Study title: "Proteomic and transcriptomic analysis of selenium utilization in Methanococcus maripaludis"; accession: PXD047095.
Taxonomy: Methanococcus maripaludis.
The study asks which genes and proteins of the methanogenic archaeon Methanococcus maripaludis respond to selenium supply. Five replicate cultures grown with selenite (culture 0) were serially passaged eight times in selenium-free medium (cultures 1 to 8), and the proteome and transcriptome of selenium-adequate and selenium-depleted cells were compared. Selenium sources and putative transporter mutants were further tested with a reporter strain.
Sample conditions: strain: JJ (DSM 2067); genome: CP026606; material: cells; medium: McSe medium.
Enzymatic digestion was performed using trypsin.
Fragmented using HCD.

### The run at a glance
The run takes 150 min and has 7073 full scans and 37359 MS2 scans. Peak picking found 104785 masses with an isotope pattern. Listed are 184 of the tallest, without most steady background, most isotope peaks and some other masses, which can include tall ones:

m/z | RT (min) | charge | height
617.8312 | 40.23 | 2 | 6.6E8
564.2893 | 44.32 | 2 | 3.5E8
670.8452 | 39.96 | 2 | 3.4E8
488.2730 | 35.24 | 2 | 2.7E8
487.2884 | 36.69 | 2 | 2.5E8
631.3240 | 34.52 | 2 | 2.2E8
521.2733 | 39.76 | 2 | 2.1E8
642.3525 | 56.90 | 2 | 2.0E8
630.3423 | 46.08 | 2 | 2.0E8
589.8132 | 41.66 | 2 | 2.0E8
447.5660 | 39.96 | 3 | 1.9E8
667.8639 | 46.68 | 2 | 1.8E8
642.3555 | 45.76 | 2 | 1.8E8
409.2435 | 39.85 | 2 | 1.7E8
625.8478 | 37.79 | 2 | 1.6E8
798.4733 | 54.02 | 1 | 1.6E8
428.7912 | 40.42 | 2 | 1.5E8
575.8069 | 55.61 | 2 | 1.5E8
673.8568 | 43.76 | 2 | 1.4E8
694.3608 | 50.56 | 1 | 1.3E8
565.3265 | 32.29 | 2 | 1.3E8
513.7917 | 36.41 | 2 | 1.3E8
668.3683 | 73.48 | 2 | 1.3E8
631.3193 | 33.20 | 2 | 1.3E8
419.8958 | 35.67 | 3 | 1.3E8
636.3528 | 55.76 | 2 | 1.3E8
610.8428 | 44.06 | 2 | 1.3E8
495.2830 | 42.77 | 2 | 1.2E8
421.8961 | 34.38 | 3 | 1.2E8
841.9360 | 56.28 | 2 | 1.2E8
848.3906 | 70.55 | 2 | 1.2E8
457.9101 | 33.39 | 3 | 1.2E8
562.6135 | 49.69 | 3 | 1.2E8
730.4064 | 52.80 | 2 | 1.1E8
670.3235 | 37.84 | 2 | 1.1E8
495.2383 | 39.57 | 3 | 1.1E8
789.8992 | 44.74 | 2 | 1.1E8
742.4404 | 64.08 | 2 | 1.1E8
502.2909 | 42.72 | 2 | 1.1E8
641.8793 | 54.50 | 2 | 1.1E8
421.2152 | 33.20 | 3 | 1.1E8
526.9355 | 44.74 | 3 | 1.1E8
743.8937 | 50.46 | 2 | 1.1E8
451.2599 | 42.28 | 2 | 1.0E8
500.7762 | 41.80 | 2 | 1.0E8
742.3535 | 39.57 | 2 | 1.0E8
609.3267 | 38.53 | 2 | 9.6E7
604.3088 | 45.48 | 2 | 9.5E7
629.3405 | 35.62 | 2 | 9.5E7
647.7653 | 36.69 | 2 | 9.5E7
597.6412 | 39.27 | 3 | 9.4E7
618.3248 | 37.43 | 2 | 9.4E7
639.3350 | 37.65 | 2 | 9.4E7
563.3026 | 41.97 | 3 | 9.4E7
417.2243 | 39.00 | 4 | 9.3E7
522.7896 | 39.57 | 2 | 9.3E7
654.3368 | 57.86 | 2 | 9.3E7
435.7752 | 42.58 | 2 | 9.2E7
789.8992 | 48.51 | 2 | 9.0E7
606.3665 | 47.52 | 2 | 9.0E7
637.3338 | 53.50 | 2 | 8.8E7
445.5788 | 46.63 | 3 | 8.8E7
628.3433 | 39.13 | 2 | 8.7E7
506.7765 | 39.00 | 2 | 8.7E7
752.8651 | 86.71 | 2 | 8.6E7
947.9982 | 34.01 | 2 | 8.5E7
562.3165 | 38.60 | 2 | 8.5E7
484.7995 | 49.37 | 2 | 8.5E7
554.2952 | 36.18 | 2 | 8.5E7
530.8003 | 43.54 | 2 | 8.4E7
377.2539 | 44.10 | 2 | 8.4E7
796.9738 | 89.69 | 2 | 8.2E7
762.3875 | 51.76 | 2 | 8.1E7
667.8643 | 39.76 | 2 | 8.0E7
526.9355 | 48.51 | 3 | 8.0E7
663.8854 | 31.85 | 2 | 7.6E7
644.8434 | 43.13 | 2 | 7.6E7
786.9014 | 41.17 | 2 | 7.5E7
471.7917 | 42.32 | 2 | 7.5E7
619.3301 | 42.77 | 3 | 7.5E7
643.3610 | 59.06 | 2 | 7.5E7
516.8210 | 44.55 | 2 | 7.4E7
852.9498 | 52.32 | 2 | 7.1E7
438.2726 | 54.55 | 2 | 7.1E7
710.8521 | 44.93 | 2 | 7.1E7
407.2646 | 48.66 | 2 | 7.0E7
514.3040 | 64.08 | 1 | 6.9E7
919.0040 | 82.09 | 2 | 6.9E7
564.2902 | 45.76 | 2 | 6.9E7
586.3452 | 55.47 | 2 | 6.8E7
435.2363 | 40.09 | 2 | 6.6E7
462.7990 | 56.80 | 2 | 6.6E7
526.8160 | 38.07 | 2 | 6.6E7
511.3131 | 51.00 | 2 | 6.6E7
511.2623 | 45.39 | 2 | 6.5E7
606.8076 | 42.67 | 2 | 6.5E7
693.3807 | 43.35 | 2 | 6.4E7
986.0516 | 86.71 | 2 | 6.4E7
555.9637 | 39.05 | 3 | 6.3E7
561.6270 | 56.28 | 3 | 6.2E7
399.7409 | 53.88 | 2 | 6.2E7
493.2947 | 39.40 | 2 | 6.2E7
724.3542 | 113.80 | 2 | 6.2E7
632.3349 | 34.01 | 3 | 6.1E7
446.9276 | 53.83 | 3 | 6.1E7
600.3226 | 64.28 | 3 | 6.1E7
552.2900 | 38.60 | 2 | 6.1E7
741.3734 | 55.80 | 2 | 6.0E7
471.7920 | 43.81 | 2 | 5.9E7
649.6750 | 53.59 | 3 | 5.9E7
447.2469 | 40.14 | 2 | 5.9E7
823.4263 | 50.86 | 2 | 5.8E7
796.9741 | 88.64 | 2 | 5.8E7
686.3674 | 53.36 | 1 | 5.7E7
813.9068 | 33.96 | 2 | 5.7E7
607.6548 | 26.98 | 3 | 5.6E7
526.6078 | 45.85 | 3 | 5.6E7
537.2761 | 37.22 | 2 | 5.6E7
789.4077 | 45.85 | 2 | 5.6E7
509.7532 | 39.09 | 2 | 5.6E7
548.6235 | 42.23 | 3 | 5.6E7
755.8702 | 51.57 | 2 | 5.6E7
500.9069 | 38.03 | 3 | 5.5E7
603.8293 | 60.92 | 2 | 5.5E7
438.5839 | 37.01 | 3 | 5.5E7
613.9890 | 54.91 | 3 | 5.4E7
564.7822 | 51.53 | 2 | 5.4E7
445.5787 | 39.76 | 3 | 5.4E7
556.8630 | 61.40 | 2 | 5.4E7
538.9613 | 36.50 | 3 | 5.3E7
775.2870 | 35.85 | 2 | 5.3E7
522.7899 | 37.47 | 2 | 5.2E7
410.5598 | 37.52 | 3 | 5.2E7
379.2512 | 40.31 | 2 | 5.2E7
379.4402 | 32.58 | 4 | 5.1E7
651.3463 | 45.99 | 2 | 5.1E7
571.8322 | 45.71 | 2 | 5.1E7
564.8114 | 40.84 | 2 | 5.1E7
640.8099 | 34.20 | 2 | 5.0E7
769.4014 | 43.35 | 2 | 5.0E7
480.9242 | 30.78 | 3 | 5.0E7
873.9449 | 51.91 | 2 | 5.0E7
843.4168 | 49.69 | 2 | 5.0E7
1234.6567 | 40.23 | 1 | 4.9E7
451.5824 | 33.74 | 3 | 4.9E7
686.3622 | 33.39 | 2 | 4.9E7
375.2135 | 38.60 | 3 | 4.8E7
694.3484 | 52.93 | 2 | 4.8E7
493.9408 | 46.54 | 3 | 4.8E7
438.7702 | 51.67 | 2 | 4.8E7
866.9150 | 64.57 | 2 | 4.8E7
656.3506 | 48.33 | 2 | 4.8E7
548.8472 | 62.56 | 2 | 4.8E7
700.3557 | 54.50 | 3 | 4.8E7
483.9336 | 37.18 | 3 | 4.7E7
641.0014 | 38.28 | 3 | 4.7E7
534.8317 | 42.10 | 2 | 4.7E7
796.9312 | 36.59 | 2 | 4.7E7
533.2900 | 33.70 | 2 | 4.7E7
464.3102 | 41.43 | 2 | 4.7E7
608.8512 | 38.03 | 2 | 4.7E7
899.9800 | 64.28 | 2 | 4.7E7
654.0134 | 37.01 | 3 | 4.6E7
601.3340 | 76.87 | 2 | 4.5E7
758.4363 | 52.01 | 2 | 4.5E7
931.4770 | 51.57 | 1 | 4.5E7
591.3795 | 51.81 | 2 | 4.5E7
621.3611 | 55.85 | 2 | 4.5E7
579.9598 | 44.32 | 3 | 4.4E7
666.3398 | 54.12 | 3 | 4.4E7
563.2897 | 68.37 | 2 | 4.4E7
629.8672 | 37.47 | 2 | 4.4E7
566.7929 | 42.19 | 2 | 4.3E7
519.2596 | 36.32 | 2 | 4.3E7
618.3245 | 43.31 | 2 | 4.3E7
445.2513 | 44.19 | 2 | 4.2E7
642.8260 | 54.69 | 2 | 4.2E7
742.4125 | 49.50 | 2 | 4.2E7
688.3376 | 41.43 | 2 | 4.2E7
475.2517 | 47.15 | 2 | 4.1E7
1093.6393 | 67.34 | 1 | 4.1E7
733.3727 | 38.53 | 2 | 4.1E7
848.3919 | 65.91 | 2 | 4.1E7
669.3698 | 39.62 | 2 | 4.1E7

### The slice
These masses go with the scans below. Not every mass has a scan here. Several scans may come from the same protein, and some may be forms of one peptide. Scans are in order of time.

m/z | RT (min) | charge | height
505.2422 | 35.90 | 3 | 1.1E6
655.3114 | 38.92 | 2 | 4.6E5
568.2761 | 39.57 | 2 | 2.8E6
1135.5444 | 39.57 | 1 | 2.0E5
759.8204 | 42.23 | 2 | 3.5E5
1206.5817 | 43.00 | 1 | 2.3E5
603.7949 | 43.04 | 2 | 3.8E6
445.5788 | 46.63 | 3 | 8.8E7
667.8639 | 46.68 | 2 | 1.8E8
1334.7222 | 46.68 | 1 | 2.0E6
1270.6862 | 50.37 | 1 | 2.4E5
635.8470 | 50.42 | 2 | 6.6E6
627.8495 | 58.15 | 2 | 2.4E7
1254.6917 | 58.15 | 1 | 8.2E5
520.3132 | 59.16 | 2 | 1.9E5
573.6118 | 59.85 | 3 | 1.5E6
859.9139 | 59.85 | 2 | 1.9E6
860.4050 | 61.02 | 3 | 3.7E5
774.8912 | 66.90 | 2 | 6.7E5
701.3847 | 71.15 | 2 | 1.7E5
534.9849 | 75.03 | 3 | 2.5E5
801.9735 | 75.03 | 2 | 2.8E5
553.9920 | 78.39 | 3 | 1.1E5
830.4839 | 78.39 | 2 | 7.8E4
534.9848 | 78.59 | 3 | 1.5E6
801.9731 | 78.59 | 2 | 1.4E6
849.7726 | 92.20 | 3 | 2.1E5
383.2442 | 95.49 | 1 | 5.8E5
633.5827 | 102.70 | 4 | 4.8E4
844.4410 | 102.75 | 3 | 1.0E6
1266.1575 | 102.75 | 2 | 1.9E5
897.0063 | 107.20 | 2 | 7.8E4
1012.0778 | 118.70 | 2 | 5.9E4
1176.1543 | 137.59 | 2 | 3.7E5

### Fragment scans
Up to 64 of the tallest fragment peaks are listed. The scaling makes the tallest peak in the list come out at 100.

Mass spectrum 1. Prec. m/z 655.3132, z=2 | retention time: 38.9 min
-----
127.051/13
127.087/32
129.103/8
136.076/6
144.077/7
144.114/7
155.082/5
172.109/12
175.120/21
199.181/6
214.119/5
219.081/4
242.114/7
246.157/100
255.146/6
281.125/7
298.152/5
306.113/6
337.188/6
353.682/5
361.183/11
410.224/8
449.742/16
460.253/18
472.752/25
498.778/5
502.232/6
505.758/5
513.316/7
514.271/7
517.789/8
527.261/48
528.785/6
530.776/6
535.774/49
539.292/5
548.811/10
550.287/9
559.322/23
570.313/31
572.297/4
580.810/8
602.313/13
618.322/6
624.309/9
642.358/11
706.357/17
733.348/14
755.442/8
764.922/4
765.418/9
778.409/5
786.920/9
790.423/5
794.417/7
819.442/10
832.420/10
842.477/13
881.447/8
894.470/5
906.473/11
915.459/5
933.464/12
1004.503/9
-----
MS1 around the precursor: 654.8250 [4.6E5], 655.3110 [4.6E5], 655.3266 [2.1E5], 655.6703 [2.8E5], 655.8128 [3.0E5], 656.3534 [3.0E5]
Fragment matches:
175.120 y(1) +R
618.322 y(6)
733.348 y(7) +D
832.420 y(8) +V
933.464 y(9) +T
1004.503 y(10) +A
306.113 b(3) +SAM[Oxidation]
915.459 y(9)-H2O
242.114 b(3)-CH4SO
Candidate: SAM[Oxidation]ATVDELSGGR [80%]

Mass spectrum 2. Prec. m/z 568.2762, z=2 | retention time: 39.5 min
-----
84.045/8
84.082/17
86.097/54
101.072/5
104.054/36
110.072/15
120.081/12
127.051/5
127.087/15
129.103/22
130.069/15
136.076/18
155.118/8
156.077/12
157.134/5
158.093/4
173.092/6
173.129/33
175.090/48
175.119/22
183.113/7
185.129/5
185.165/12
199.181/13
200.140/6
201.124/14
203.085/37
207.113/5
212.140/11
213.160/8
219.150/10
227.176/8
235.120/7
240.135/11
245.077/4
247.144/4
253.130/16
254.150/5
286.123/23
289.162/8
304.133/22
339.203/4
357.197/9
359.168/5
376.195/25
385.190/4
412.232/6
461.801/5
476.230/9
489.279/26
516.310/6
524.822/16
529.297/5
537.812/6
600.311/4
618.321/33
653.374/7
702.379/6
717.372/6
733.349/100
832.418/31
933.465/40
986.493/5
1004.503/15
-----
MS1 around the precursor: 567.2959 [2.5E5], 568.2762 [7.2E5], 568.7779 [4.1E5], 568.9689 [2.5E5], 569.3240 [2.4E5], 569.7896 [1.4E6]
Fragment matches:
175.119 y(1) +R
289.162 y(3) +GG
376.195 y(4) +S
489.279 y(5) +L
618.321 y(6) +E
733.349 y(7) +D
832.418 y(8) +V
933.465 y(9) +T
1004.503 y(10) +A
203.085 b(2) +MA
304.133 b(3) +T
158.093 y(1)-NH3
359.168 y(4)-NH3
600.311 y(6)-H2O
986.493 y(10)-H2O
286.123 b(3)-H2O
385.190 b(4)-H2O
175.090 a(2)
173.092 internal AT
173.129 internal TV-CO
183.113 internal TV-H2O
201.124 internal TV
245.077 internal DE
84.045 immonium E-H2O
86.097 immonium L/I
104.054 immonium M
Candidate: MATVDELSGGR [99%]

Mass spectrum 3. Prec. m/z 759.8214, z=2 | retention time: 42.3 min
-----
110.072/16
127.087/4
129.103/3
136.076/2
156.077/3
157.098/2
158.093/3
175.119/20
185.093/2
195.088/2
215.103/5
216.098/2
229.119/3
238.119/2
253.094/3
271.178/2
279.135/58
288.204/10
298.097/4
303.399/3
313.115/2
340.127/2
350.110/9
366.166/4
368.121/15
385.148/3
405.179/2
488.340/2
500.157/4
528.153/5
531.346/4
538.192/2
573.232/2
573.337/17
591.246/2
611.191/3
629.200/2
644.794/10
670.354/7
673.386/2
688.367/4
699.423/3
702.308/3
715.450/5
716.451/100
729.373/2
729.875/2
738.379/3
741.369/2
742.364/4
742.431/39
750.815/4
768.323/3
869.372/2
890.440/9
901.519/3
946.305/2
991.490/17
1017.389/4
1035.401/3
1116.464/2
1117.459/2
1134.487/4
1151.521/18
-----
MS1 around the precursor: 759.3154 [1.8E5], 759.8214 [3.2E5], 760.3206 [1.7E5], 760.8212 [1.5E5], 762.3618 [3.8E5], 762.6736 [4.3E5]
Fragment matches:
175.119 y(1) +R
288.204 y(2) +L
573.337 y(5) +GVE
688.367 y(6) +N[Deamidated]
890.440 y(8) +MA
991.490 y(9) +T
1151.521 y(10) +C[Carbamidomethyl]
644.794 y(11)^2 +H
702.308 y(12)^2 +D
368.121 b(3) +DDH
528.153 b(4) +C[Carbamidomethyl]
629.200 b(5) +T
946.305 b(8) +MAN[Deamidated]
158.093 y(1)-NH3
271.178 y(2)-NH3
670.354 y(6)-H2O
1134.487 y(10)-NH3
350.110 b(3)-H2O
611.191 b(5)-H2O
340.127 a(3)
500.157 a(4)
750.815 prec-H2O^2
110.072 immonium H
Candidate: DDHC[Carbamidomethyl]TMAN[Deamidated]GVELR [99%]

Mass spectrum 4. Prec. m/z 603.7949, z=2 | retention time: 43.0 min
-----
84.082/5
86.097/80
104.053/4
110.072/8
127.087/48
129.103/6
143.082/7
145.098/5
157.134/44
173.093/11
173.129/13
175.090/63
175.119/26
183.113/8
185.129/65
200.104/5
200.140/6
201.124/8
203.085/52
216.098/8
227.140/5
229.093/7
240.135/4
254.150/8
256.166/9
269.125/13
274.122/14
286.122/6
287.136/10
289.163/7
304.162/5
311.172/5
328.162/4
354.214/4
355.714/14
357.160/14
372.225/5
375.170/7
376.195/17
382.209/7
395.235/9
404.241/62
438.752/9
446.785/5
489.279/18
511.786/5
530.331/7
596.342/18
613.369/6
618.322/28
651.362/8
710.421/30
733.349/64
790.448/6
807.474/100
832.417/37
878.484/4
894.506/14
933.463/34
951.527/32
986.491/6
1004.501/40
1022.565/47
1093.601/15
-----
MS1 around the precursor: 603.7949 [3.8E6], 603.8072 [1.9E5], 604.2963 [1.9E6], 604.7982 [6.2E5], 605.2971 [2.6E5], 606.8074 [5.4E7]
Against scan 2, this peptide measures about 71.04 Da heavier. Recurring here: that scan's y(3), y(4), y(5), y(6), y(7), y(8), y(9) and y(10). Shifted by that mass: scan 2's b(2) to 274.122 (b(3) here), b(3) to 375.170 (b(4) here).
Fragment matches:
175.119 y(1) +R
289.163 y(3) +GG
376.195 y(4) +S
489.279 y(5) +L
618.322 y(6) +E
733.349 y(7) +D
832.417 y(8) +V
933.463 y(9) +T
1004.501 y(10) +A
203.085 b(2) +AM
274.122 b(3) +A
375.170 b(4) +T
986.491 y(10)-H2O
357.160 b(4)-H2O
175.090 a(2)
145.098 internal AT-CO
173.093 internal AT
173.129 internal TV-CO
183.113 internal TV-H2O
201.124 internal TV
86.097 immonium L/I
104.053 immonium M
Candidate: AMATVDELSGGR [99%]

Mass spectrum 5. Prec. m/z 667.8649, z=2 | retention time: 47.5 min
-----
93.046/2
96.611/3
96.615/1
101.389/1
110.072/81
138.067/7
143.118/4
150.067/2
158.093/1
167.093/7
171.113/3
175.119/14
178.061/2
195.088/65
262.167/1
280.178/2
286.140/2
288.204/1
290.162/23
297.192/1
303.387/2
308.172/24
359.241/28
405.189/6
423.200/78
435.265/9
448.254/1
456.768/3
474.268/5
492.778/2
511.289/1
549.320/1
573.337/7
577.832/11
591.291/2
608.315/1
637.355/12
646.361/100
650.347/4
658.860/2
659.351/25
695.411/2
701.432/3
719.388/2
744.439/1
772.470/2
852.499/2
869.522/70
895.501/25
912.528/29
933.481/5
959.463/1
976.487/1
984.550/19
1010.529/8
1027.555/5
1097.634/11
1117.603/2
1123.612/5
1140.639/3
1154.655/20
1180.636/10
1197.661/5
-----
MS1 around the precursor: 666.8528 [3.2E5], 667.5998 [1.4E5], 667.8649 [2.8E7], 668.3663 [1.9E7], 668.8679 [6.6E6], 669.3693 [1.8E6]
Fragment matches:
175.119 y(1) +R
288.204 y(2) +I
359.241 y(3) +A
474.268 y(4) +D
573.337 y(5) +V
744.439 y(6) +K[Carbamyl]
912.528 y(8) +PA
456.768 y(8)^2
1027.555 y(9) +D
1140.639 y(10) +I
1197.661 y(11) +G
195.088 b(2) +HG
308.172 b(3) +I
423.200 b(4) +D
591.291 b(6) +PA
976.487 b(9) +K[Carbamyl]VD
158.093 y(1)-NH3
895.501 y(8)-NH3
448.254 y(8)-NH3^2
1010.529 y(9)-NH3
1123.612 y(10)-NH3
1180.636 y(11)-NH3
290.162 b(3)-H2O
405.189 b(4)-H2O
959.463 b(9)-NH3
167.093 a(2)
280.178 a(3)
658.860 prec-H2O^2
659.351 prec-NH3^2
143.118 internal GI-CO
171.113 internal GI
286.140 internal GID
110.072 immonium H
Candidate: HGIDPAK[Carbamyl]VDAIR [85%]

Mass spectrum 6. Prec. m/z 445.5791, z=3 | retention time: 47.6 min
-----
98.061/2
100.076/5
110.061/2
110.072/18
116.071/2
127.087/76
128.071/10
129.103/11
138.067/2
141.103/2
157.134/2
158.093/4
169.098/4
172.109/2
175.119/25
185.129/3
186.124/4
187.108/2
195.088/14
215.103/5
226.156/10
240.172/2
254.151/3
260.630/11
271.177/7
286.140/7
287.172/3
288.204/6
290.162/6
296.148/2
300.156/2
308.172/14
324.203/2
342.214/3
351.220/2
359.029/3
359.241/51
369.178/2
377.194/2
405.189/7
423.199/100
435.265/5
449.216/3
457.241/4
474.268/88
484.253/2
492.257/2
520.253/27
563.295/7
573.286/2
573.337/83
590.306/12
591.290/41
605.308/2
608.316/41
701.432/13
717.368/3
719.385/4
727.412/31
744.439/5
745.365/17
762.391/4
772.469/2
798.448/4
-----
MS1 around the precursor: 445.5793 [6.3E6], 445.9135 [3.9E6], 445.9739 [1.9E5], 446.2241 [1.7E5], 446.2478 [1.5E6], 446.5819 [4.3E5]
Same neutral mass as scan 5, at another charge and at about the same time. Recurring here: that scan's b(4), b(6), y(1), y(2), y(3), y(4), y(5) and y(6).
Fragment matches:
175.119 y(1) +R
288.204 y(2) +I
359.241 y(3) +A
474.268 y(4) +D
573.337 y(5) +V
287.172 y(5)^2
744.439 y(6) +K[Carbamyl]
195.088 b(2) +HG
308.172 b(3) +I
423.199 b(4) +D
520.253 b(5) +P
260.630 b(5)^2
591.290 b(6) +A
296.148 b(6)^2
762.391 b(7) +K[Carbamyl]
158.093 y(1)-NH3
271.177 y(2)-NH3
342.214 y(3)-NH3
457.241 y(4)-NH3
727.412 y(6)-NH3
798.448 y(7)-NH3
290.162 b(3)-H2O
405.189 b(4)-H2O
745.365 b(7)-NH3
492.257 a(5)
563.295 a(6)
141.103 internal PA-CO
157.134 internal AI-CO
169.098 internal PA
185.129 internal AI
187.108 internal VD-CO
215.103 internal VD
286.140 internal GID
300.156 internal DAI
110.072 immonium H
Candidate: HGIDPAK[Carbamyl]VDAIR [90%]

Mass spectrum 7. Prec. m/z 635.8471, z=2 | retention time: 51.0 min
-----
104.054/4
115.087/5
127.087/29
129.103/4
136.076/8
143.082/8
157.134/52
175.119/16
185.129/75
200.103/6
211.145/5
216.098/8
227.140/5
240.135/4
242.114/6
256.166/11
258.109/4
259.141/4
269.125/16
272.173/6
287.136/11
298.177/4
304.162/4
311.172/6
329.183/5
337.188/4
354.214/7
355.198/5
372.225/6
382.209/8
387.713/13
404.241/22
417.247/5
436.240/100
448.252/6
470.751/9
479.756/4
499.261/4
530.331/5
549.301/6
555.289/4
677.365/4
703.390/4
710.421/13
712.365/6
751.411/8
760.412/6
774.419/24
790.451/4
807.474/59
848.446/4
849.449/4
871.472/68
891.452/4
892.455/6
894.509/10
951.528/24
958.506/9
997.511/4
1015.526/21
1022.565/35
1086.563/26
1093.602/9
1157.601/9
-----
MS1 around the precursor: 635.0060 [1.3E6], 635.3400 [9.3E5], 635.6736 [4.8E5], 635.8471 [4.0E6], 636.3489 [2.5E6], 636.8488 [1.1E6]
Fragment matches:
175.119 y(1) +R
304.162 y(2) +E
417.247 y(3) +L
530.331 y(4) +I
677.365 y(5) +M[Oxidation]
774.419 y(6) +P
387.713 y(6)^2
871.472 y(7) +P
436.240 y(7)^2
958.506 y(8) +S
479.756 y(8)^2
1015.526 y(9) +G
1086.563 y(10) +A
1157.601 y(11) +A
185.129 b(2) +IA
256.166 b(3) +A
287.136 y(2)-NH3
710.421 y(6)-CH4SO
807.474 y(7)-CH4SO
404.241 y(7)-CH4SO^2
894.509 y(8)-CH4SO
470.751 y(8)-H2O^2
951.528 y(9)-CH4SO
997.511 y(9)-H2O
499.261 y(9)-H2O^2
1022.565 y(10)-CH4SO
1093.602 y(11)-CH4SO
382.209 b(5)-H2O
790.451 b(9)-CH4SO
157.134 a(2)
115.087 internal AA-CO
143.082 internal AA
200.103 internal AAG
216.098 internal AGS
242.114 internal GSP
104.054 immonium M
Candidate: IAAGSPPM[Oxidation]ILER [99%]

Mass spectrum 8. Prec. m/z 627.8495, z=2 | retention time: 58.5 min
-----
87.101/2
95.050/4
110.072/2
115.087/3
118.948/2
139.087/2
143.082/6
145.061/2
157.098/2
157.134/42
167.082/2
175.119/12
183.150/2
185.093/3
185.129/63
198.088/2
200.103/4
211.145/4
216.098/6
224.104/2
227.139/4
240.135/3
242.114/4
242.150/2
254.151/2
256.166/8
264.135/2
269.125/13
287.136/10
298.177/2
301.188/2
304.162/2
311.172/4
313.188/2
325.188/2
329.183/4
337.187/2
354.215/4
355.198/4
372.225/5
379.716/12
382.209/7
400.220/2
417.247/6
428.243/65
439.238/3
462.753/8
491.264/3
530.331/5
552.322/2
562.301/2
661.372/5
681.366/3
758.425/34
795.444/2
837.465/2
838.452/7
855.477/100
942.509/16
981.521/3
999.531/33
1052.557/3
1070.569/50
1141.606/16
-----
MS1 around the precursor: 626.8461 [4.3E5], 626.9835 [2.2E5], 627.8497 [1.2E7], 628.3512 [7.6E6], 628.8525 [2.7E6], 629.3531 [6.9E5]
Relative to scan 7, this peptide measures about 16.00 Da lighter. Shared peaks include that scan's b(2), b(3), y(1), y(2), y(3) and y(4). Shifted by that mass, divided by the ion's charge: that scan's y(5) to 661.372, y(6) to 758.425, y(6)^2 to 379.716, y(7) to 855.477, y(7)^2 to 428.243.
Fragment matches:
175.119 y(1) +R
304.162 y(2) +E
417.247 y(3) +L
530.331 y(4) +I
661.372 y(5) +M
758.425 y(6) +P
379.716 y(6)^2
855.477 y(7) +P
428.243 y(7)^2
942.509 y(8) +S
999.531 y(9) +G
1070.569 y(10) +A
1141.606 y(11) +A
185.129 b(2) +IA
256.166 b(3) +A
313.188 b(4) +G
400.220 b(5) +S
838.452 b(9)
287.136 y(2)-NH3
837.465 y(7)-H2O
462.753 y(8)-H2O^2
981.521 y(9)-H2O
491.264 y(9)-H2O^2
1052.557 y(10)-H2O
562.301 y(11)-H2O^2
382.209 b(5)-H2O
157.134 a(2)
372.225 a(5)
115.087 internal AA-CO
143.082 internal AA
145.061 internal GS
157.098 internal SP-CO
167.082 internal SP-H2O
185.093 internal SP
198.088 internal AGS-H2O
200.103 internal AAG
216.098 internal AGS
224.104 internal GSP-H2O
242.114 internal GSP
439.238 internal PPMI
552.322 internal PPMIL
681.366 internal PPMILE
Candidate: IAAGSPPMILER [99%]

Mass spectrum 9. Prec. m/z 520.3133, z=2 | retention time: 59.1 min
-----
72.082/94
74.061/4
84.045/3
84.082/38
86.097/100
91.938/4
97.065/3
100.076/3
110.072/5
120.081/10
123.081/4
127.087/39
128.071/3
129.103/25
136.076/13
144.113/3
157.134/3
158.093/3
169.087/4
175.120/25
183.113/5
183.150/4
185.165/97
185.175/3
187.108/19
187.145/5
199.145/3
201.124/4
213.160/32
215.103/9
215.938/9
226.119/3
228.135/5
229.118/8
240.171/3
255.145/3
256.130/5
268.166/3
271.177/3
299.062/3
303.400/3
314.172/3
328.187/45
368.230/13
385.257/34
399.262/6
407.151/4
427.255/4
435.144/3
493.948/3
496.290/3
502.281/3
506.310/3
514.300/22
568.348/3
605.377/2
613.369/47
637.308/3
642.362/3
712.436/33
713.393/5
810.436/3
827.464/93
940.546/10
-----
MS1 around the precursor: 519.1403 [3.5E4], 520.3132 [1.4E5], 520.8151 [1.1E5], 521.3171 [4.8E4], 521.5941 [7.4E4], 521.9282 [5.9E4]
Fragment matches:
175.120 y(1) +R
385.257 y(3) +PL
514.300 y(4) +E
613.369 y(5) +V
712.436 y(6) +V
827.464 y(7) +D
940.546 y(8) +L
213.160 b(2) +VL
328.187 b(3) +D
427.255 b(4) +V
158.093 y(1)-NH3
271.177 y(2)-NH3
368.230 y(3)-NH3
496.290 y(4)-H2O
810.436 y(7)-NH3
185.165 a(2)
399.262 a(4)
187.108 internal DV-CO
199.145 internal VV
201.124 internal LD-CO
215.103 internal DV
229.118 internal LD
314.172 internal DVV
72.082 immonium V
84.045 immonium E-H2O
86.097 immonium L/I
Candidate: VLDVVEPLR [99%]

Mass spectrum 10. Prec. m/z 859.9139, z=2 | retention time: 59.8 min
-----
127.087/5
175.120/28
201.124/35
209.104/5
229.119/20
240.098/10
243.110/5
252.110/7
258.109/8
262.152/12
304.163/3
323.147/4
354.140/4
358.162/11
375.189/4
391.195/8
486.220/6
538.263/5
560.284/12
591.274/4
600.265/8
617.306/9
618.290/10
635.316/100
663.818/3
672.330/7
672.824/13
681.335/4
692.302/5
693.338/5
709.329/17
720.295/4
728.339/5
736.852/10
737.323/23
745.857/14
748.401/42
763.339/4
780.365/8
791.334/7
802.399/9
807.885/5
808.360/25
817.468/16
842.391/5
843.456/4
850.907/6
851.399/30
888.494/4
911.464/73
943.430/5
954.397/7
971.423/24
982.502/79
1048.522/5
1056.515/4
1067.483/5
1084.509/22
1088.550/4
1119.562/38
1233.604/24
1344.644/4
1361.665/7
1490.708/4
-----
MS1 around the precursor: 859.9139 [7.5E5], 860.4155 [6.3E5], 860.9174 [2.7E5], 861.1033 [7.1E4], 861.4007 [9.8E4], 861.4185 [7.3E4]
Fragment matches:
175.120 y(1) +R
304.163 y(2) +E
391.195 y(3) +S
538.263 y(4) +F
635.316 y(5) +P
748.401 y(6) +L
911.464 y(7) +Y
982.502 y(8) +A
1119.562 y(9) +H
560.284 y(9)^2
1233.604 y(10) +N
617.306 y(10)^2
1361.665 y(11) +Q
681.335 y(11)^2
1490.708 y(12) +E
745.857 y(12)^2
802.399 y(13)^2 +I
229.119 b(2) +DI
358.162 b(3) +E
486.220 b(4) +Q
600.265 b(5) +N
737.323 b(6) +H
808.360 b(7) +A
971.423 b(8) +Y
1084.509 b(9) +L
618.290 y(5)-NH3
1344.644 y(11)-NH3
672.330 y(11)-H2O^2
672.824 y(11)-NH3^2
736.852 y(12)-H2O^2
720.295 b(6)-NH3
791.334 b(7)-NH3
954.397 b(8)-NH3
1067.483 b(9)-NH3
201.124 a(2)
709.329 a(6)
780.365 a(7)
943.430 a(8)
1056.515 a(9)
850.907 prec-H2O^2
851.399 prec-NH3^2
209.104 internal HA
240.098 internal EQ-H2O
243.110 internal QN
252.110 internal NH
258.109 internal EQ
323.147 internal NHA
Candidate: DIEQNHAYLPFSER [99%]

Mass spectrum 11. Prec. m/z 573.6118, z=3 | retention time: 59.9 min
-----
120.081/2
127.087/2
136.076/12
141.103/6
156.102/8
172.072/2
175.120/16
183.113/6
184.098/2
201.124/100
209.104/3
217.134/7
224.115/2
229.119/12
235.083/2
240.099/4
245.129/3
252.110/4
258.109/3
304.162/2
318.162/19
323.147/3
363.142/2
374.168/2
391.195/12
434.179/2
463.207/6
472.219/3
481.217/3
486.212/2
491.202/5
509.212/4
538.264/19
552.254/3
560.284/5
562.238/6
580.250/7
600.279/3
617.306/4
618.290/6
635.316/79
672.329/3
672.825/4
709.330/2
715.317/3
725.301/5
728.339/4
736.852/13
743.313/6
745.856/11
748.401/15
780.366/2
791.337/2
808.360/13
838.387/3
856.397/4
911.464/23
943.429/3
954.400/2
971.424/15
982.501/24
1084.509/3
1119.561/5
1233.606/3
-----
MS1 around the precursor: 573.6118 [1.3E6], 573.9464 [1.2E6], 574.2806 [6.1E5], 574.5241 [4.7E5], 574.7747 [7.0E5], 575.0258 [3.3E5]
Same neutral mass as scan 10, at another charge and at about the same time. The peaks in common include that scan's y(6), y(7), y(8), y(9), y(9)^2, y(10), y(10)^2 and y(12)^2.
Fragment matches:
175.120 y(1) +R
304.162 y(2) +E
391.195 y(3) +S
538.264 y(4) +F
635.316 y(5) +P
318.162 y(5)^2
748.401 y(6) +L
911.464 y(7) +Y
982.501 y(8) +A
1119.561 y(9) +H
560.284 y(9)^2
1233.606 y(10) +N
617.306 y(10)^2
745.856 y(12)^2 +EQ
229.119 b(2) +DI
808.360 b(7)
971.424 b(8) +Y
1084.509 b(9) +L
374.168 y(3)-NH3
618.290 y(5)-NH3
672.329 y(11)-H2O^2
672.825 y(11)-NH3^2
736.852 y(12)-H2O^2
791.337 b(7)-NH3
954.400 b(8)-NH3
201.124 a(2)
780.366 a(7)
943.429 a(8)
209.104 internal HA
217.134 internal PF-CO
224.115 internal NH-CO
240.099 internal EQ-H2O
245.129 internal PF
252.110 internal NH
258.109 internal EQ
323.147 internal NHA
486.212 internal NHAY
509.212 internal EQNH
120.081 immonium F
136.076 immonium Y
Candidate: DIEQNHAYLPFSER [99%]

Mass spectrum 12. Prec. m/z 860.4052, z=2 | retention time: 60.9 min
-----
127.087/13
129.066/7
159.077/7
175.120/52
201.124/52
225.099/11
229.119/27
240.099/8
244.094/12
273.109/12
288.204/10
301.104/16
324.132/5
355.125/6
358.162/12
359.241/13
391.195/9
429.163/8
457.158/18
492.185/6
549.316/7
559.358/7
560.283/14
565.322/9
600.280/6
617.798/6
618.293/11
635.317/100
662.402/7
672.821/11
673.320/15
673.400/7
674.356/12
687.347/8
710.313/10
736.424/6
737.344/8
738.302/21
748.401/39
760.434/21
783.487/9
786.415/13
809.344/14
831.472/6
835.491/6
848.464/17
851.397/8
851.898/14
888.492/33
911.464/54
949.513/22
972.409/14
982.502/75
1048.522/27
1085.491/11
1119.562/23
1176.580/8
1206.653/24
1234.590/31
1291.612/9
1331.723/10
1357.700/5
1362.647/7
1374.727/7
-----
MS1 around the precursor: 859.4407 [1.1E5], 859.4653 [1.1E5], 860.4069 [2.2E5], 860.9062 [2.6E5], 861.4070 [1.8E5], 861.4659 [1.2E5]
Relative to scan 11, the neutral mass is about 0.98 Da heavier. The peaks in common include that scan's y(1), y(3), y(5), y(6), y(7), y(8), y(9) and y(9)^2. Shifted by that mass, divided by the ion's charge: scan 11's b(7) to 809.344, b(8) to 972.409, b(9) to 1085.491, y(10) to 1234.590, y(10)^2 to 617.798.
Fragment matches:
175.120 y(1) +R
391.195 y(3) +SE
635.317 y(5) +PF
748.401 y(6) +L
911.464 y(7) +Y
982.502 y(8) +A
1119.562 y(9) +H
560.283 y(9)^2
1234.590 y(10) +N[Deamidated]
617.798 y(10)^2
1362.647 y(11) +Q
229.119 b(2) +DI
358.162 b(3) +E
738.302 b(6) +QN[Deamidated]H
809.344 b(7) +A
972.409 b(8) +Y
1085.491 b(9) +L
618.293 y(5)-NH3
672.821 y(11)-H2O^2
673.320 y(11)-NH3^2
737.344 y(12)-H2O^2
201.124 a(2)
710.313 a(6)
851.397 prec-H2O^2
851.898 prec-NH3^2
244.094 internal QN[Deamidated]
324.132 internal N[Deamidated]HA
Candidate: DIEQN[Deamidated]HAYLPFSER [99%]

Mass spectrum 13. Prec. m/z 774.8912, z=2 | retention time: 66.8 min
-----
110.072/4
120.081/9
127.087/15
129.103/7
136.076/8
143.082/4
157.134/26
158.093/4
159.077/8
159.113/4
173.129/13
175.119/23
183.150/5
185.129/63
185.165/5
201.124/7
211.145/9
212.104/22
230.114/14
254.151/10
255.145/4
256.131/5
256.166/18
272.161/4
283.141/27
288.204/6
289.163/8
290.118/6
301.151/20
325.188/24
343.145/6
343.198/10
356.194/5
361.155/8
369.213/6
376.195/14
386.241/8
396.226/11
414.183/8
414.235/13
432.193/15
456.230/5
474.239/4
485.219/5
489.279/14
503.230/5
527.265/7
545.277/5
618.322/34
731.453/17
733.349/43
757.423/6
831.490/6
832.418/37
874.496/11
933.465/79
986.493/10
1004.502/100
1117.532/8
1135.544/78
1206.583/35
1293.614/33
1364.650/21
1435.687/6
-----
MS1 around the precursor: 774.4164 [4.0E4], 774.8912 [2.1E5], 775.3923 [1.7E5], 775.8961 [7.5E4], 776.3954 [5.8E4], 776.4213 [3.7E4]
Against scan 4, the neutral mass is about 342.19 Da heavier. The peaks in common include that scan's y(3), y(4), y(5), y(6), y(7), y(8), y(9) and y(10). Moved by the same mass: scan 4's b(2) to 545.277 (b(6) here).
Fragment matches:
175.119 y(1) +R
289.163 y(3) +GG
376.195 y(4) +S
489.279 y(5) +L
618.322 y(6) +E
733.349 y(7) +D
832.418 y(8) +V
933.465 y(9) +T
1004.502 y(10) +A
1135.544 y(11) +M
1206.583 y(12) +A
1293.614 y(13) +S
1364.650 y(14) +A
1435.687 y(15) +A
185.129 b(2) +IA
256.166 b(3) +A
343.198 b(4) +S
414.235 b(5) +A
545.277 b(6) +M
158.093 y(1)-NH3
986.493 y(10)-H2O
1117.532 y(11)-H2O
325.188 b(4)-H2O
396.226 b(5)-H2O
527.265 b(6)-H2O
157.134 a(2)
386.241 a(5)
143.082 internal AA
159.077 internal AS
173.129 internal TV-CO
201.124 internal TV
212.104 internal AAS-H2O
230.114 internal AAS
254.151 internal ATV-H2O
272.161 internal ATV
290.118 internal SAM
301.151 internal AASA
361.155 internal ASAM
Candidate: IAASAMATVDELSGGR [99%]

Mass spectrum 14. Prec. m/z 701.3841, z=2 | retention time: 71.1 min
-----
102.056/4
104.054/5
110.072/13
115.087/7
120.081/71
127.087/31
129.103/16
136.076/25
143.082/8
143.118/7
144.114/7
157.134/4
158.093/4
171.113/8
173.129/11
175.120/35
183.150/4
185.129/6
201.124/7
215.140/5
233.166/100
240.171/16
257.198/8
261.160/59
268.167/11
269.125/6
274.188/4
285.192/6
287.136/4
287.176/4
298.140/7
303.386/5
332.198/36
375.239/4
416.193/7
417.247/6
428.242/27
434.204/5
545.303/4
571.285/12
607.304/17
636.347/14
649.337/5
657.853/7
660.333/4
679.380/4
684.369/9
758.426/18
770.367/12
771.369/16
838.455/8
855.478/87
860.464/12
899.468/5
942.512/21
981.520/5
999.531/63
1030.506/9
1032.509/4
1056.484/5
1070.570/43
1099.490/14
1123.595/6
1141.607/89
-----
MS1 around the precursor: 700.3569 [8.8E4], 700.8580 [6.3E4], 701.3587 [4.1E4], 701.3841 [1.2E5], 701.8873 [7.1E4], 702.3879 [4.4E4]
Against scan 8, the neutral mass is about 147.07 Da heavier. Shared peaks include that scan's y(3), y(6), y(7), y(7)^2, y(8), y(9), y(10) and y(11). Shifted by that mass: scan 8's b(2) to 332.198 (b(3) here).
Fragment matches:
175.120 y(1) +R
417.247 y(3) +LE
758.426 y(6) +PMI
855.478 y(7) +P
428.242 y(7)^2
942.512 y(8) +S
999.531 y(9) +G
1070.570 y(10) +A
1141.607 y(11) +A
261.160 b(2) +FI
332.198 b(3) +A
158.093 y(1)-NH3
287.136 y(2)-NH3
838.455 y(7)-NH3
981.520 y(9)-H2O
1123.595 y(11)-H2O
233.166 a(2)
115.087 internal AA-CO
143.082 internal AA
157.134 internal IA-CO
185.129 internal IA
102.056 immonium E
104.054 immonium M
120.081 immonium F
Candidate: FIAAGSPPMILER [99%]

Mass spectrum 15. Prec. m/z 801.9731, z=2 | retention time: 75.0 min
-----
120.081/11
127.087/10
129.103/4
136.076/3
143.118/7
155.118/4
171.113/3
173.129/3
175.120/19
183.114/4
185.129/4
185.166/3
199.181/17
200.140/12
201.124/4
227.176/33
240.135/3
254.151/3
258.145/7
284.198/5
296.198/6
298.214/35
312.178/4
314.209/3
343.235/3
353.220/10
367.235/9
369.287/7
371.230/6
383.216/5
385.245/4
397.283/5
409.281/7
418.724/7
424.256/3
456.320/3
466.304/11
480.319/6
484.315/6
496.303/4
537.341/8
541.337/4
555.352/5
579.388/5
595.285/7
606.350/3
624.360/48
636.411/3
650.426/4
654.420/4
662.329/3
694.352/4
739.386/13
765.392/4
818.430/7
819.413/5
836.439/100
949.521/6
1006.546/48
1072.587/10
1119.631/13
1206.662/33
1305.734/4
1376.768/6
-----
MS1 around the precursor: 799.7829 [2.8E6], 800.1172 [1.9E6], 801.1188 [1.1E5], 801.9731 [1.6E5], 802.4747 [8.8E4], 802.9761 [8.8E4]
Fragment matches:
175.120 y(1) +R
312.178 y(2) +H
383.216 y(3) +A
496.303 y(4) +I
624.360 y(5) +Q
739.386 y(6) +D
836.439 y(7) +P
418.724 y(7)^2
949.521 y(8) +L
1006.546 y(9) +G
1119.631 y(10) +L
1206.662 y(11) +S
1305.734 y(12) +V
1376.768 y(13) +A
227.176 b(2) +LL
298.214 b(3) +A
397.283 b(4) +V
484.315 b(5) +S
654.420 b(7) +LG
818.430 y(7)-H2O
819.413 y(7)-NH3
466.304 b(5)-H2O
579.388 b(6)-H2O
636.411 b(7)-H2O
199.181 a(2)
369.287 a(4)
456.320 a(5)
143.118 internal AV-CO
171.113 internal AV
173.129 internal SL-CO
183.114 internal SL-H2O
185.129 internal LA
201.124 internal SL
240.135 internal AVS-H2O
258.145 internal AVS
284.198 internal LAV
371.230 internal LAVS
662.329 internal PDQIAH
Candidate: LLAVSLGLPDQIAHR [99%]

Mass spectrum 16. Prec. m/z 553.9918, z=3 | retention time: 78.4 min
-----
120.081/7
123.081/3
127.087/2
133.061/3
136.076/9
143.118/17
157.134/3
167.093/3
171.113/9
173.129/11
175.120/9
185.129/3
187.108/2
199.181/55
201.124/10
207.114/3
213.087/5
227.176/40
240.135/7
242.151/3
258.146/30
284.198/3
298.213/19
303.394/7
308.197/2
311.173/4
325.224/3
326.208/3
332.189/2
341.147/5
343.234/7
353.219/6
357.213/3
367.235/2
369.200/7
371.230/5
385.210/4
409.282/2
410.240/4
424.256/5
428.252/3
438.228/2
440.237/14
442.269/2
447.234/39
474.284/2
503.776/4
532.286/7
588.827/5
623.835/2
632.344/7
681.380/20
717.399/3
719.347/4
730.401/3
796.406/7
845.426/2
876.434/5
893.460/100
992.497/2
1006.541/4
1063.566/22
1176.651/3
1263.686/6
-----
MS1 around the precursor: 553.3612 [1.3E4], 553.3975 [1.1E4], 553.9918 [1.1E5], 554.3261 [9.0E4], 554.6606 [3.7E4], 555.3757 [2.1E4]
Against scan 15, this peptide measures about 57.02 Da heavier. Recurring here: scan 15's b(2), b(3) and y(1). Moved by the same mass: scan 15's y(2) to 369.200, y(3) to 440.237, y(5) to 681.380, y(6) to 796.406, y(7) to 893.460.
Fragment matches:
175.120 y(1) +R
369.200 y(2) +H[Carbamidomethyl]
440.237 y(3) +A
681.380 y(5) +QI
796.406 y(6) +D
893.460 y(7) +P
447.234 y(7)^2
1006.541 y(8) +L
503.776 y(8)^2
1063.566 y(9) +G
532.286 y(9)^2
1176.651 y(10) +L
588.827 y(10)^2
1263.686 y(11) +S
632.344 y(11)^2
717.399 y(13)^2 +AV
227.176 b(2) +LL
298.213 b(3) +A
876.434 y(7)-NH3
438.228 y(7)-H2O^2
623.835 y(11)-NH3^2
199.181 a(2)
143.118 internal AV-CO
157.134 internal LA-CO
171.113 internal AV
173.129 internal SL-CO
185.129 internal LA
187.108 internal VS
201.124 internal SL
213.087 internal PD
240.135 internal AVS-H2O
242.151 internal QI
258.146 internal AVS
284.198 internal LAV
341.147 internal PDQ
357.213 internal VSLG
371.230 internal LAVS
719.347 internal PDQIAH[Carbamidomethyl]
Candidate: LLAVSLGLPDQIAH[Carbamidomethyl]R [90%]

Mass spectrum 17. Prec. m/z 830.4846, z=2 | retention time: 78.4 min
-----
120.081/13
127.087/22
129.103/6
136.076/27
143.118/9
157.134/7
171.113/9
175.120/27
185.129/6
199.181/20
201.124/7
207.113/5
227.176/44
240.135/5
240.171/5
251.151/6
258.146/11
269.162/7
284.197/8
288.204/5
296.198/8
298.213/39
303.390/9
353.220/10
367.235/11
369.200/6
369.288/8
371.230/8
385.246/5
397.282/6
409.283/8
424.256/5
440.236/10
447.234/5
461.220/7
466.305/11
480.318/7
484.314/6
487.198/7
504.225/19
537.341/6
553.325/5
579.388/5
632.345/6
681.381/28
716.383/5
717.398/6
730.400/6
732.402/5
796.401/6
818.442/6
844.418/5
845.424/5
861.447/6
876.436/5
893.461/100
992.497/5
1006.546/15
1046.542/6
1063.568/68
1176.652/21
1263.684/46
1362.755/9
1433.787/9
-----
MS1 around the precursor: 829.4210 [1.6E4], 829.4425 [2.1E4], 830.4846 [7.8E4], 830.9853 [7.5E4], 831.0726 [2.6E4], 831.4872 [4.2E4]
The same neutral mass as scan 16, at another charge and at about the same time. Shared peaks include scan 16's y(7), y(7)^2, y(8), y(9), y(10), y(11), y(11)^2 and y(13)^2.
Fragment matches:
175.120 y(1) +R
369.200 y(2) +H[Carbamidomethyl]
440.236 y(3) +A
553.325 y(4) +I
681.381 y(5) +Q
796.401 y(6) +D
893.461 y(7) +P
447.234 y(7)^2
1006.546 y(8) +L
1063.568 y(9) +G
1176.652 y(10) +L
1263.684 y(11) +S
632.345 y(11)^2
1362.755 y(12) +V
1433.787 y(13) +A
717.398 y(13)^2
227.176 b(2) +LL
298.213 b(3) +A
397.282 b(4) +V
484.314 b(5) +S
876.436 y(7)-NH3
1046.542 y(9)-NH3
466.305 b(5)-H2O
579.388 b(6)-H2O
199.181 a(2)
369.288 a(4)
143.118 internal AV-CO
157.134 internal LA-CO
171.113 internal AV
185.129 internal LA
201.124 internal SL
240.135 internal AVS-H2O
258.146 internal AVS
284.197 internal LAV
371.230 internal LAVS
Candidate: LLAVSLGLPDQIAH[Carbamidomethyl]R [90%]

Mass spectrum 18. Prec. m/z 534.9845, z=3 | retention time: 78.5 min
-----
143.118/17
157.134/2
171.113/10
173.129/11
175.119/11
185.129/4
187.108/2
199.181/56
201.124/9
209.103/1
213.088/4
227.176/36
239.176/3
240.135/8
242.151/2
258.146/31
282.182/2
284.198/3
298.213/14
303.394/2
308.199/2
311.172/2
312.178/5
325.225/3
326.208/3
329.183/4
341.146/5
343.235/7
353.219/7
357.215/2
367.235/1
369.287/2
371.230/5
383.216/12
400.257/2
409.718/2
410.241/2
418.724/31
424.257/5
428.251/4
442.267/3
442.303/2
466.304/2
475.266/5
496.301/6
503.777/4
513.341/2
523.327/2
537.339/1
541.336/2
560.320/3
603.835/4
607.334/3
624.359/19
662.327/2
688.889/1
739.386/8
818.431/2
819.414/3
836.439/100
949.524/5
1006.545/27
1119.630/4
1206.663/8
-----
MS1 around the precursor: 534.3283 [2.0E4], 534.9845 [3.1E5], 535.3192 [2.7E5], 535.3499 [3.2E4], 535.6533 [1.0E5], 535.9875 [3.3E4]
Same neutral mass as scan 15, at another charge, but 3 min later. Shared peaks include scan 15's y(5), y(6), y(7), y(7)^2, y(8), y(9), y(10) and y(11).
Fragment matches:
175.119 y(1) +R
312.178 y(2) +H
383.216 y(3) +A
496.301 y(4) +I
624.359 y(5) +Q
739.386 y(6) +D
836.439 y(7) +P
418.724 y(7)^2
949.524 y(8) +L
475.266 y(8)^2
1006.545 y(9) +G
503.777 y(9)^2
1119.630 y(10) +L
560.320 y(10)^2
1206.663 y(11) +S
603.835 y(11)^2
688.889 y(13)^2 +AV
227.176 b(2) +LL
298.213 b(3) +A
607.334 y(5)-NH3
818.431 y(7)-H2O
819.414 y(7)-NH3
409.718 y(7)-H2O^2
466.304 b(5)-H2O
199.181 a(2)
143.118 internal AV-CO
157.134 internal LA-CO
171.113 internal AV
173.129 internal SL-CO
185.129 internal LA
187.108 internal VS
201.124 internal SL
209.103 internal AH
213.088 internal PD
240.135 internal AVS-H2O
242.151 internal QI
258.146 internal AVS
284.198 internal LAV
341.146 internal PDQ
357.215 internal VSLG
371.230 internal LAVS
662.327 internal PDQIAH
Candidate: LLAVSLGLPDQIAHR [99%]

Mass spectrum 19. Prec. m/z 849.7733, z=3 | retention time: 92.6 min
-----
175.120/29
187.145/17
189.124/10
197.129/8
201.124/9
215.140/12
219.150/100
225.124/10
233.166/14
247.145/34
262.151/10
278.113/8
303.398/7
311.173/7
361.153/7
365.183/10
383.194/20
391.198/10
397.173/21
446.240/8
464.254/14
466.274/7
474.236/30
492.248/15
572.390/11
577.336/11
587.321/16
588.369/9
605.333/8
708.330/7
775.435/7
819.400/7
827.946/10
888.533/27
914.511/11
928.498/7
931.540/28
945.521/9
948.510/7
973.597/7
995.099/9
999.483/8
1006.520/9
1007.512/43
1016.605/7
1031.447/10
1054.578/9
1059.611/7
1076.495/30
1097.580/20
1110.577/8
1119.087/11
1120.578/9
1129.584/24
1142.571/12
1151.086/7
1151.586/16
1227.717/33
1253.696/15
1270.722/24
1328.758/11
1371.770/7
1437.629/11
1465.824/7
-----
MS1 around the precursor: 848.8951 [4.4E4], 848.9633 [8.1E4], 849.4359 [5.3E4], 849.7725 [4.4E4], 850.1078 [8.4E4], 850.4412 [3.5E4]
Fragment matches:
175.120 y(1) +R
572.390 y(4) +LIK[Carbamyl]
931.540 y(7) +PFD
466.274 y(7)^2
1270.722 y(10) +PEI
1371.770 y(11) +T
1007.512 y(17)^2
1151.086 y(20)^2 +SSL
247.145 b(2) +FV
914.511 y(7)-NH3
1253.696 y(10)-NH3
1119.087 y(20)-CH4SO^2
1142.571 y(20)-NH3^2
219.150 a(2)
1151.586 y(20)^2 M+1
Candidate: FVSSLDAM[Oxidation]TAHTPEIPFDLIK[Carbamyl]R [40%]

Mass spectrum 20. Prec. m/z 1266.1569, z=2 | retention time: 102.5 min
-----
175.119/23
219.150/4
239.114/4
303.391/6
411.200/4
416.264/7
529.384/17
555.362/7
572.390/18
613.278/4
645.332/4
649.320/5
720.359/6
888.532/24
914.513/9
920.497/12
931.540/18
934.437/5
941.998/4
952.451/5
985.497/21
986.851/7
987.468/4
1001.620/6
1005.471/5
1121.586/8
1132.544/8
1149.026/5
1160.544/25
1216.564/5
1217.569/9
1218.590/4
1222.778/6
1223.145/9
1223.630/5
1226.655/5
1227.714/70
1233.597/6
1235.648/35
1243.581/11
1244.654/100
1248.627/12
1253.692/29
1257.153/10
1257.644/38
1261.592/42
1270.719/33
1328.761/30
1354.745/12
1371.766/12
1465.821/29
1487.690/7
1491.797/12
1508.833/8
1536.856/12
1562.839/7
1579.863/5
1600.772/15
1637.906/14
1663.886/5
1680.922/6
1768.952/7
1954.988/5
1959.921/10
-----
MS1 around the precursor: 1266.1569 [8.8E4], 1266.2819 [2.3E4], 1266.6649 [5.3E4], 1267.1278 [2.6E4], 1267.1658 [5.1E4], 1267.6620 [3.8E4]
Fragment matches:
175.119 y(1) +R
572.390 y(4) +LIK[Carbamyl]
931.540 y(7) +PFD
1270.719 y(10) +PEI
1371.766 y(11) +T
1508.833 y(12) +H
1579.863 y(13) +A
1680.922 y(14) +T
941.998 y(16)^2 +AM
649.320 b(6)
720.359 b(7) +A
952.451 b(9) +MT
1160.544 b(11) +AH
1261.592 b(12) +T
1487.690 b(14) +PE
1600.772 b(15) +I
1959.921 b(18) +PFD
555.362 y(4)-NH3
914.513 y(7)-NH3
1253.692 y(10)-NH3
1354.745 y(11)-NH3
1491.797 y(12)-NH3
1562.839 y(13)-NH3
1663.886 y(14)-NH3
934.437 b(9)-H2O
1005.471 b(10)-H2O
1243.581 b(12)-H2O
219.150 a(2)
1132.544 a(11)
1233.597 a(12)
1257.153 prec-H2O^2
1257.644 prec-NH3^2
239.114 internal HT
411.200 internal TAHT
Candidate: FVSSLDAMTAHTPEIPFDLIK[Carbamyl]R [90%]

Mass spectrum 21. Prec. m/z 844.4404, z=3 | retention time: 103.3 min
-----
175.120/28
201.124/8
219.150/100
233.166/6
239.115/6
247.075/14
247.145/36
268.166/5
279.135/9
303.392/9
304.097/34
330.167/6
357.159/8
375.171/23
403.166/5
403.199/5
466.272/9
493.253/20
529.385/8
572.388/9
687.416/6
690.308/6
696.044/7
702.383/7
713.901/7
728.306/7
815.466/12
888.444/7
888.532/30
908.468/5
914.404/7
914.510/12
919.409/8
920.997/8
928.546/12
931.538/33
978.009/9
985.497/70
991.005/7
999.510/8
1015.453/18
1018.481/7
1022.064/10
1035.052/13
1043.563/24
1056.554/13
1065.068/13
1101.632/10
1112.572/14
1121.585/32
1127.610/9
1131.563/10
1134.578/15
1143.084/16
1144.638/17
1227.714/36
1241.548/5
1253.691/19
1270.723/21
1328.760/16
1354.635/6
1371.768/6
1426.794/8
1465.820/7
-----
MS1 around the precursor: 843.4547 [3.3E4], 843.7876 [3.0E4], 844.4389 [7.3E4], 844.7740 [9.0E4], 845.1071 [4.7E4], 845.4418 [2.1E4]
Fragment matches:
175.120 y(1) +R
572.388 y(4) +LIK[Carbamyl]
687.416 y(5) +D
931.538 y(7) +PF
466.272 y(7)^2
1270.723 y(10) +PEI
1371.768 y(11) +T
999.510 y(17)^2
1143.084 y(20)^2 +SSL
247.145 b(2) +FV
914.510 y(7)-NH3
1253.691 y(10)-NH3
991.005 y(17)-NH3^2
1134.578 y(20)-NH3^2
403.199 b(4)-H2O
219.150 a(2)
375.171 internal AMTA
Candidate: FVSSLDAMTAHTPEIPFDLIK[Carbamyl]R [40%]

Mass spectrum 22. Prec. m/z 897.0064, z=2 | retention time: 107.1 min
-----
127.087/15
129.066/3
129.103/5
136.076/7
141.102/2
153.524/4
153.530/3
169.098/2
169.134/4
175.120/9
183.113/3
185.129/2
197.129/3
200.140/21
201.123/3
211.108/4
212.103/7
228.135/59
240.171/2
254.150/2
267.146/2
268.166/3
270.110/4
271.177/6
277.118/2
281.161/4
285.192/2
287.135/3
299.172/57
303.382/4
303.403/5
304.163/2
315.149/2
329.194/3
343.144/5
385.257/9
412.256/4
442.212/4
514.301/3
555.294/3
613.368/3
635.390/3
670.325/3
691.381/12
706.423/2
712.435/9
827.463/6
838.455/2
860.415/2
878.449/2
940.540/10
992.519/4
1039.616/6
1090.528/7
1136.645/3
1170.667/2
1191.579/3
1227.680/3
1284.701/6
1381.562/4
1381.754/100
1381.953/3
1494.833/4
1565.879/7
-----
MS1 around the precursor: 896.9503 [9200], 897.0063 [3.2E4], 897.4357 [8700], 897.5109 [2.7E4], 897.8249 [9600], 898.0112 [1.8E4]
Compared with scan 9, this peptide measures about 753.39 Da heavier. The peaks in common include scan 9's y(1), y(3), y(4), y(5), y(6), y(7) and y(8).
Fragment matches:
175.120 y(1) +R
385.257 y(3) +PL
514.301 y(4) +E
613.368 y(5) +V
712.435 y(6) +V
827.463 y(7) +D
940.540 y(8) +L
1039.616 y(9) +V
1170.667 y(10) +M
1227.680 y(11) +G
1284.701 y(12) +G
1381.754 y(13) +P
691.381 y(13)^2
1494.833 y(14) +L
1565.879 y(15) +A
228.135 b(2) +NI
299.172 b(3) +A
412.256 b(4) +L
211.108 b(2)-NH3
281.161 b(3)-H2O
200.140 a(2)
271.177 a(3)
185.129 internal IA
212.103 internal PGG
268.166 internal LPG
343.144 internal PGGM
442.212 internal PGGMV
555.294 internal PGGMVL
Candidate: NIALPGGMVLDVVEPLR [99%]

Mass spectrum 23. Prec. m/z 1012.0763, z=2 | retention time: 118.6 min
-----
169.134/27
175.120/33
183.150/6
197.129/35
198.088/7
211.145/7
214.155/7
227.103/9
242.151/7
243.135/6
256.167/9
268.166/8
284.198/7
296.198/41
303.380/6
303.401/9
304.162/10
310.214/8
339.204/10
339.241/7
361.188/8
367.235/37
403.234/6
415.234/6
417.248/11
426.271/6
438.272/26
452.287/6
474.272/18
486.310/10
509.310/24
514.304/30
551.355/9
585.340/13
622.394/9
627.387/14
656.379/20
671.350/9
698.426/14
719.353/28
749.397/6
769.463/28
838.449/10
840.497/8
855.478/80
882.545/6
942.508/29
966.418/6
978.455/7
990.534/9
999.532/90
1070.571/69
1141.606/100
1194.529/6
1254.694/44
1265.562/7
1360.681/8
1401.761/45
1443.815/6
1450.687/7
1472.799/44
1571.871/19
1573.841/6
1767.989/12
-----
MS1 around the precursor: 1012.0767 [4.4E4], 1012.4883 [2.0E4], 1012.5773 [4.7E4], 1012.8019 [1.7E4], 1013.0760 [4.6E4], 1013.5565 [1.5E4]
Against scan 14, the neutral mass is about 621.38 Da heavier. The peaks in common include scan 14's y(1), y(3), y(7), y(8), y(9), y(10) and y(11). Shifted by that mass: that scan's b(2) to 882.545 (b(9) here).
Fragment matches:
175.120 y(1) +R
304.162 y(2) +E
417.248 y(3) +L
855.478 y(7)
942.508 y(8) +S
999.532 y(9) +G
1070.571 y(10) +A
1141.606 y(11) +A
1254.694 y(12) +I
1401.761 y(13) +F
1472.799 y(14) +A
1571.871 y(15) +V
1767.989 y(17) +PV
256.167 b(3) +AAI
452.287 b(5) +PV
551.355 b(6) +V
622.394 b(7) +A
769.463 b(8) +F
882.545 b(9) +I
838.449 y(7)-NH3
169.134 internal PV-CO
183.150 internal IP-CO
197.129 internal PV
211.145 internal IP
243.135 internal LE
296.198 internal PVV
310.214 internal IPV
367.235 internal PVVA
403.234 internal AFIA
514.304 internal PVVAF
627.387 internal PVVAFI
Candidate: AAIPVVAFIAAGSPPMILER [98%]

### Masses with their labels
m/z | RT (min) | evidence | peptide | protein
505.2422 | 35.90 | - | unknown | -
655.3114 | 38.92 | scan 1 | SAM[Oxidation]ATVDELSGGR (uncertain) | mer, if the peptide is right
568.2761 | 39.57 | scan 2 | MATVDELSGGR | mer
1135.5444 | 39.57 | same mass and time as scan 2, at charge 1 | MATVDELSGGR | mer
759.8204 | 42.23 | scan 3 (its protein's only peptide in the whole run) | DDHC[Carbamidomethyl]TMAN[Deamidated]GVELR | Putative asparagine synthetase [glutamine-hydrolyzing] (A0A7J9NTN1) (rests on one peptide)
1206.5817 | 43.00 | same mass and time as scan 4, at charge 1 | AMATVDELSGGR | mer
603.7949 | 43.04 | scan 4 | AMATVDELSGGR | mer
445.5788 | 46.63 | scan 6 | HGIDPAK[Carbamyl]VDAIR | mer
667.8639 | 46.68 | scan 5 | HGIDPAK[Carbamyl]VDAIR | mer
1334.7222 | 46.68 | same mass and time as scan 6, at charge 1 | HGIDPAK[Carbamyl]VDAIR | mer
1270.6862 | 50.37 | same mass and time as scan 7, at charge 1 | IAAGSPPM[Oxidation]ILER | mer
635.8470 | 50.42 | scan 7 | IAAGSPPM[Oxidation]ILER | mer
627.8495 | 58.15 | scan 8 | IAAGSPPMILER | mer
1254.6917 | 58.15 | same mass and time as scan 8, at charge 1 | IAAGSPPMILER | mer
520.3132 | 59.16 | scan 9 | VLDVVEPLR | guaAB
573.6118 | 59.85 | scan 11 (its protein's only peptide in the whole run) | DIEQNHAYLPFSER | mapB (rests on one peptide)
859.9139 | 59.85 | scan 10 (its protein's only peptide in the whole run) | DIEQNHAYLPFSER | mapB (rests on one peptide)
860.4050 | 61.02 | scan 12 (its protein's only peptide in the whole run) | DIEQN[Deamidated]HAYLPFSER | mapB (rests on one peptide)
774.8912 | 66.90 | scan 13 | IAASAMATVDELSGGR | mer
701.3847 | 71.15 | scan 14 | FIAAGSPPMILER | mer
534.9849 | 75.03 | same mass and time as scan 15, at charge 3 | LLAVSLGLPDQIAHR | a variant or close relative of guaAB
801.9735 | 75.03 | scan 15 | LLAVSLGLPDQIAHR | a variant or close relative of guaAB
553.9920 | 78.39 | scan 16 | LLAVSLGLPDQIAH[Carbamidomethyl]R | a variant or close relative of guaAB
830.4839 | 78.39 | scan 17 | LLAVSLGLPDQIAH[Carbamidomethyl]R | a variant or close relative of guaAB
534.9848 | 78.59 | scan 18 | LLAVSLGLPDQIAHR | a variant or close relative of guaAB
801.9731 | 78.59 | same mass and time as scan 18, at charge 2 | LLAVSLGLPDQIAHR | a variant or close relative of guaAB
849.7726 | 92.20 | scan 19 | FVSSLDAM[Oxidation]TAHTPEIPFDLIK[Carbamyl]R (only a guess) | guaAB, if the peptide is right
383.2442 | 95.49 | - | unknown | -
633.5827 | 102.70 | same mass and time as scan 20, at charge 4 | FVSSLDAMTAHTPEIPFDLIK[Carbamyl]R | guaAB
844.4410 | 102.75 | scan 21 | FVSSLDAMTAHTPEIPFDLIK[Carbamyl]R (only a guess) | guaAB, if the peptide is right
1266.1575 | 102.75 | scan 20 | FVSSLDAMTAHTPEIPFDLIK[Carbamyl]R | guaAB
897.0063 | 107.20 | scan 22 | NIALPGGMVLDVVEPLR | guaAB
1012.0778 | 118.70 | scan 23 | AAIPVVAFIAAGSPPMILER | mer
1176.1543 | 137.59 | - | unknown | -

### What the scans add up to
- Scans 2, 4, 5, 6, 7, 8, 13, 14 and 23: 7 peptides of 5,10-methylenetetrahydromethanopterin reductase (mer, A0A7J9P8K4). These scans cover residues 72-87 and 217-248 of its 320 residues. Scan 1 may belong here too.
- Scans 9, 15, 16, 17, 18, 20 and 22: 4 peptides of GMP synthase [glutamine-hydrolyzing] subunit B (guaAB, A6VFI6) or of its close relatives. Scans 19 and 21 may belong here too.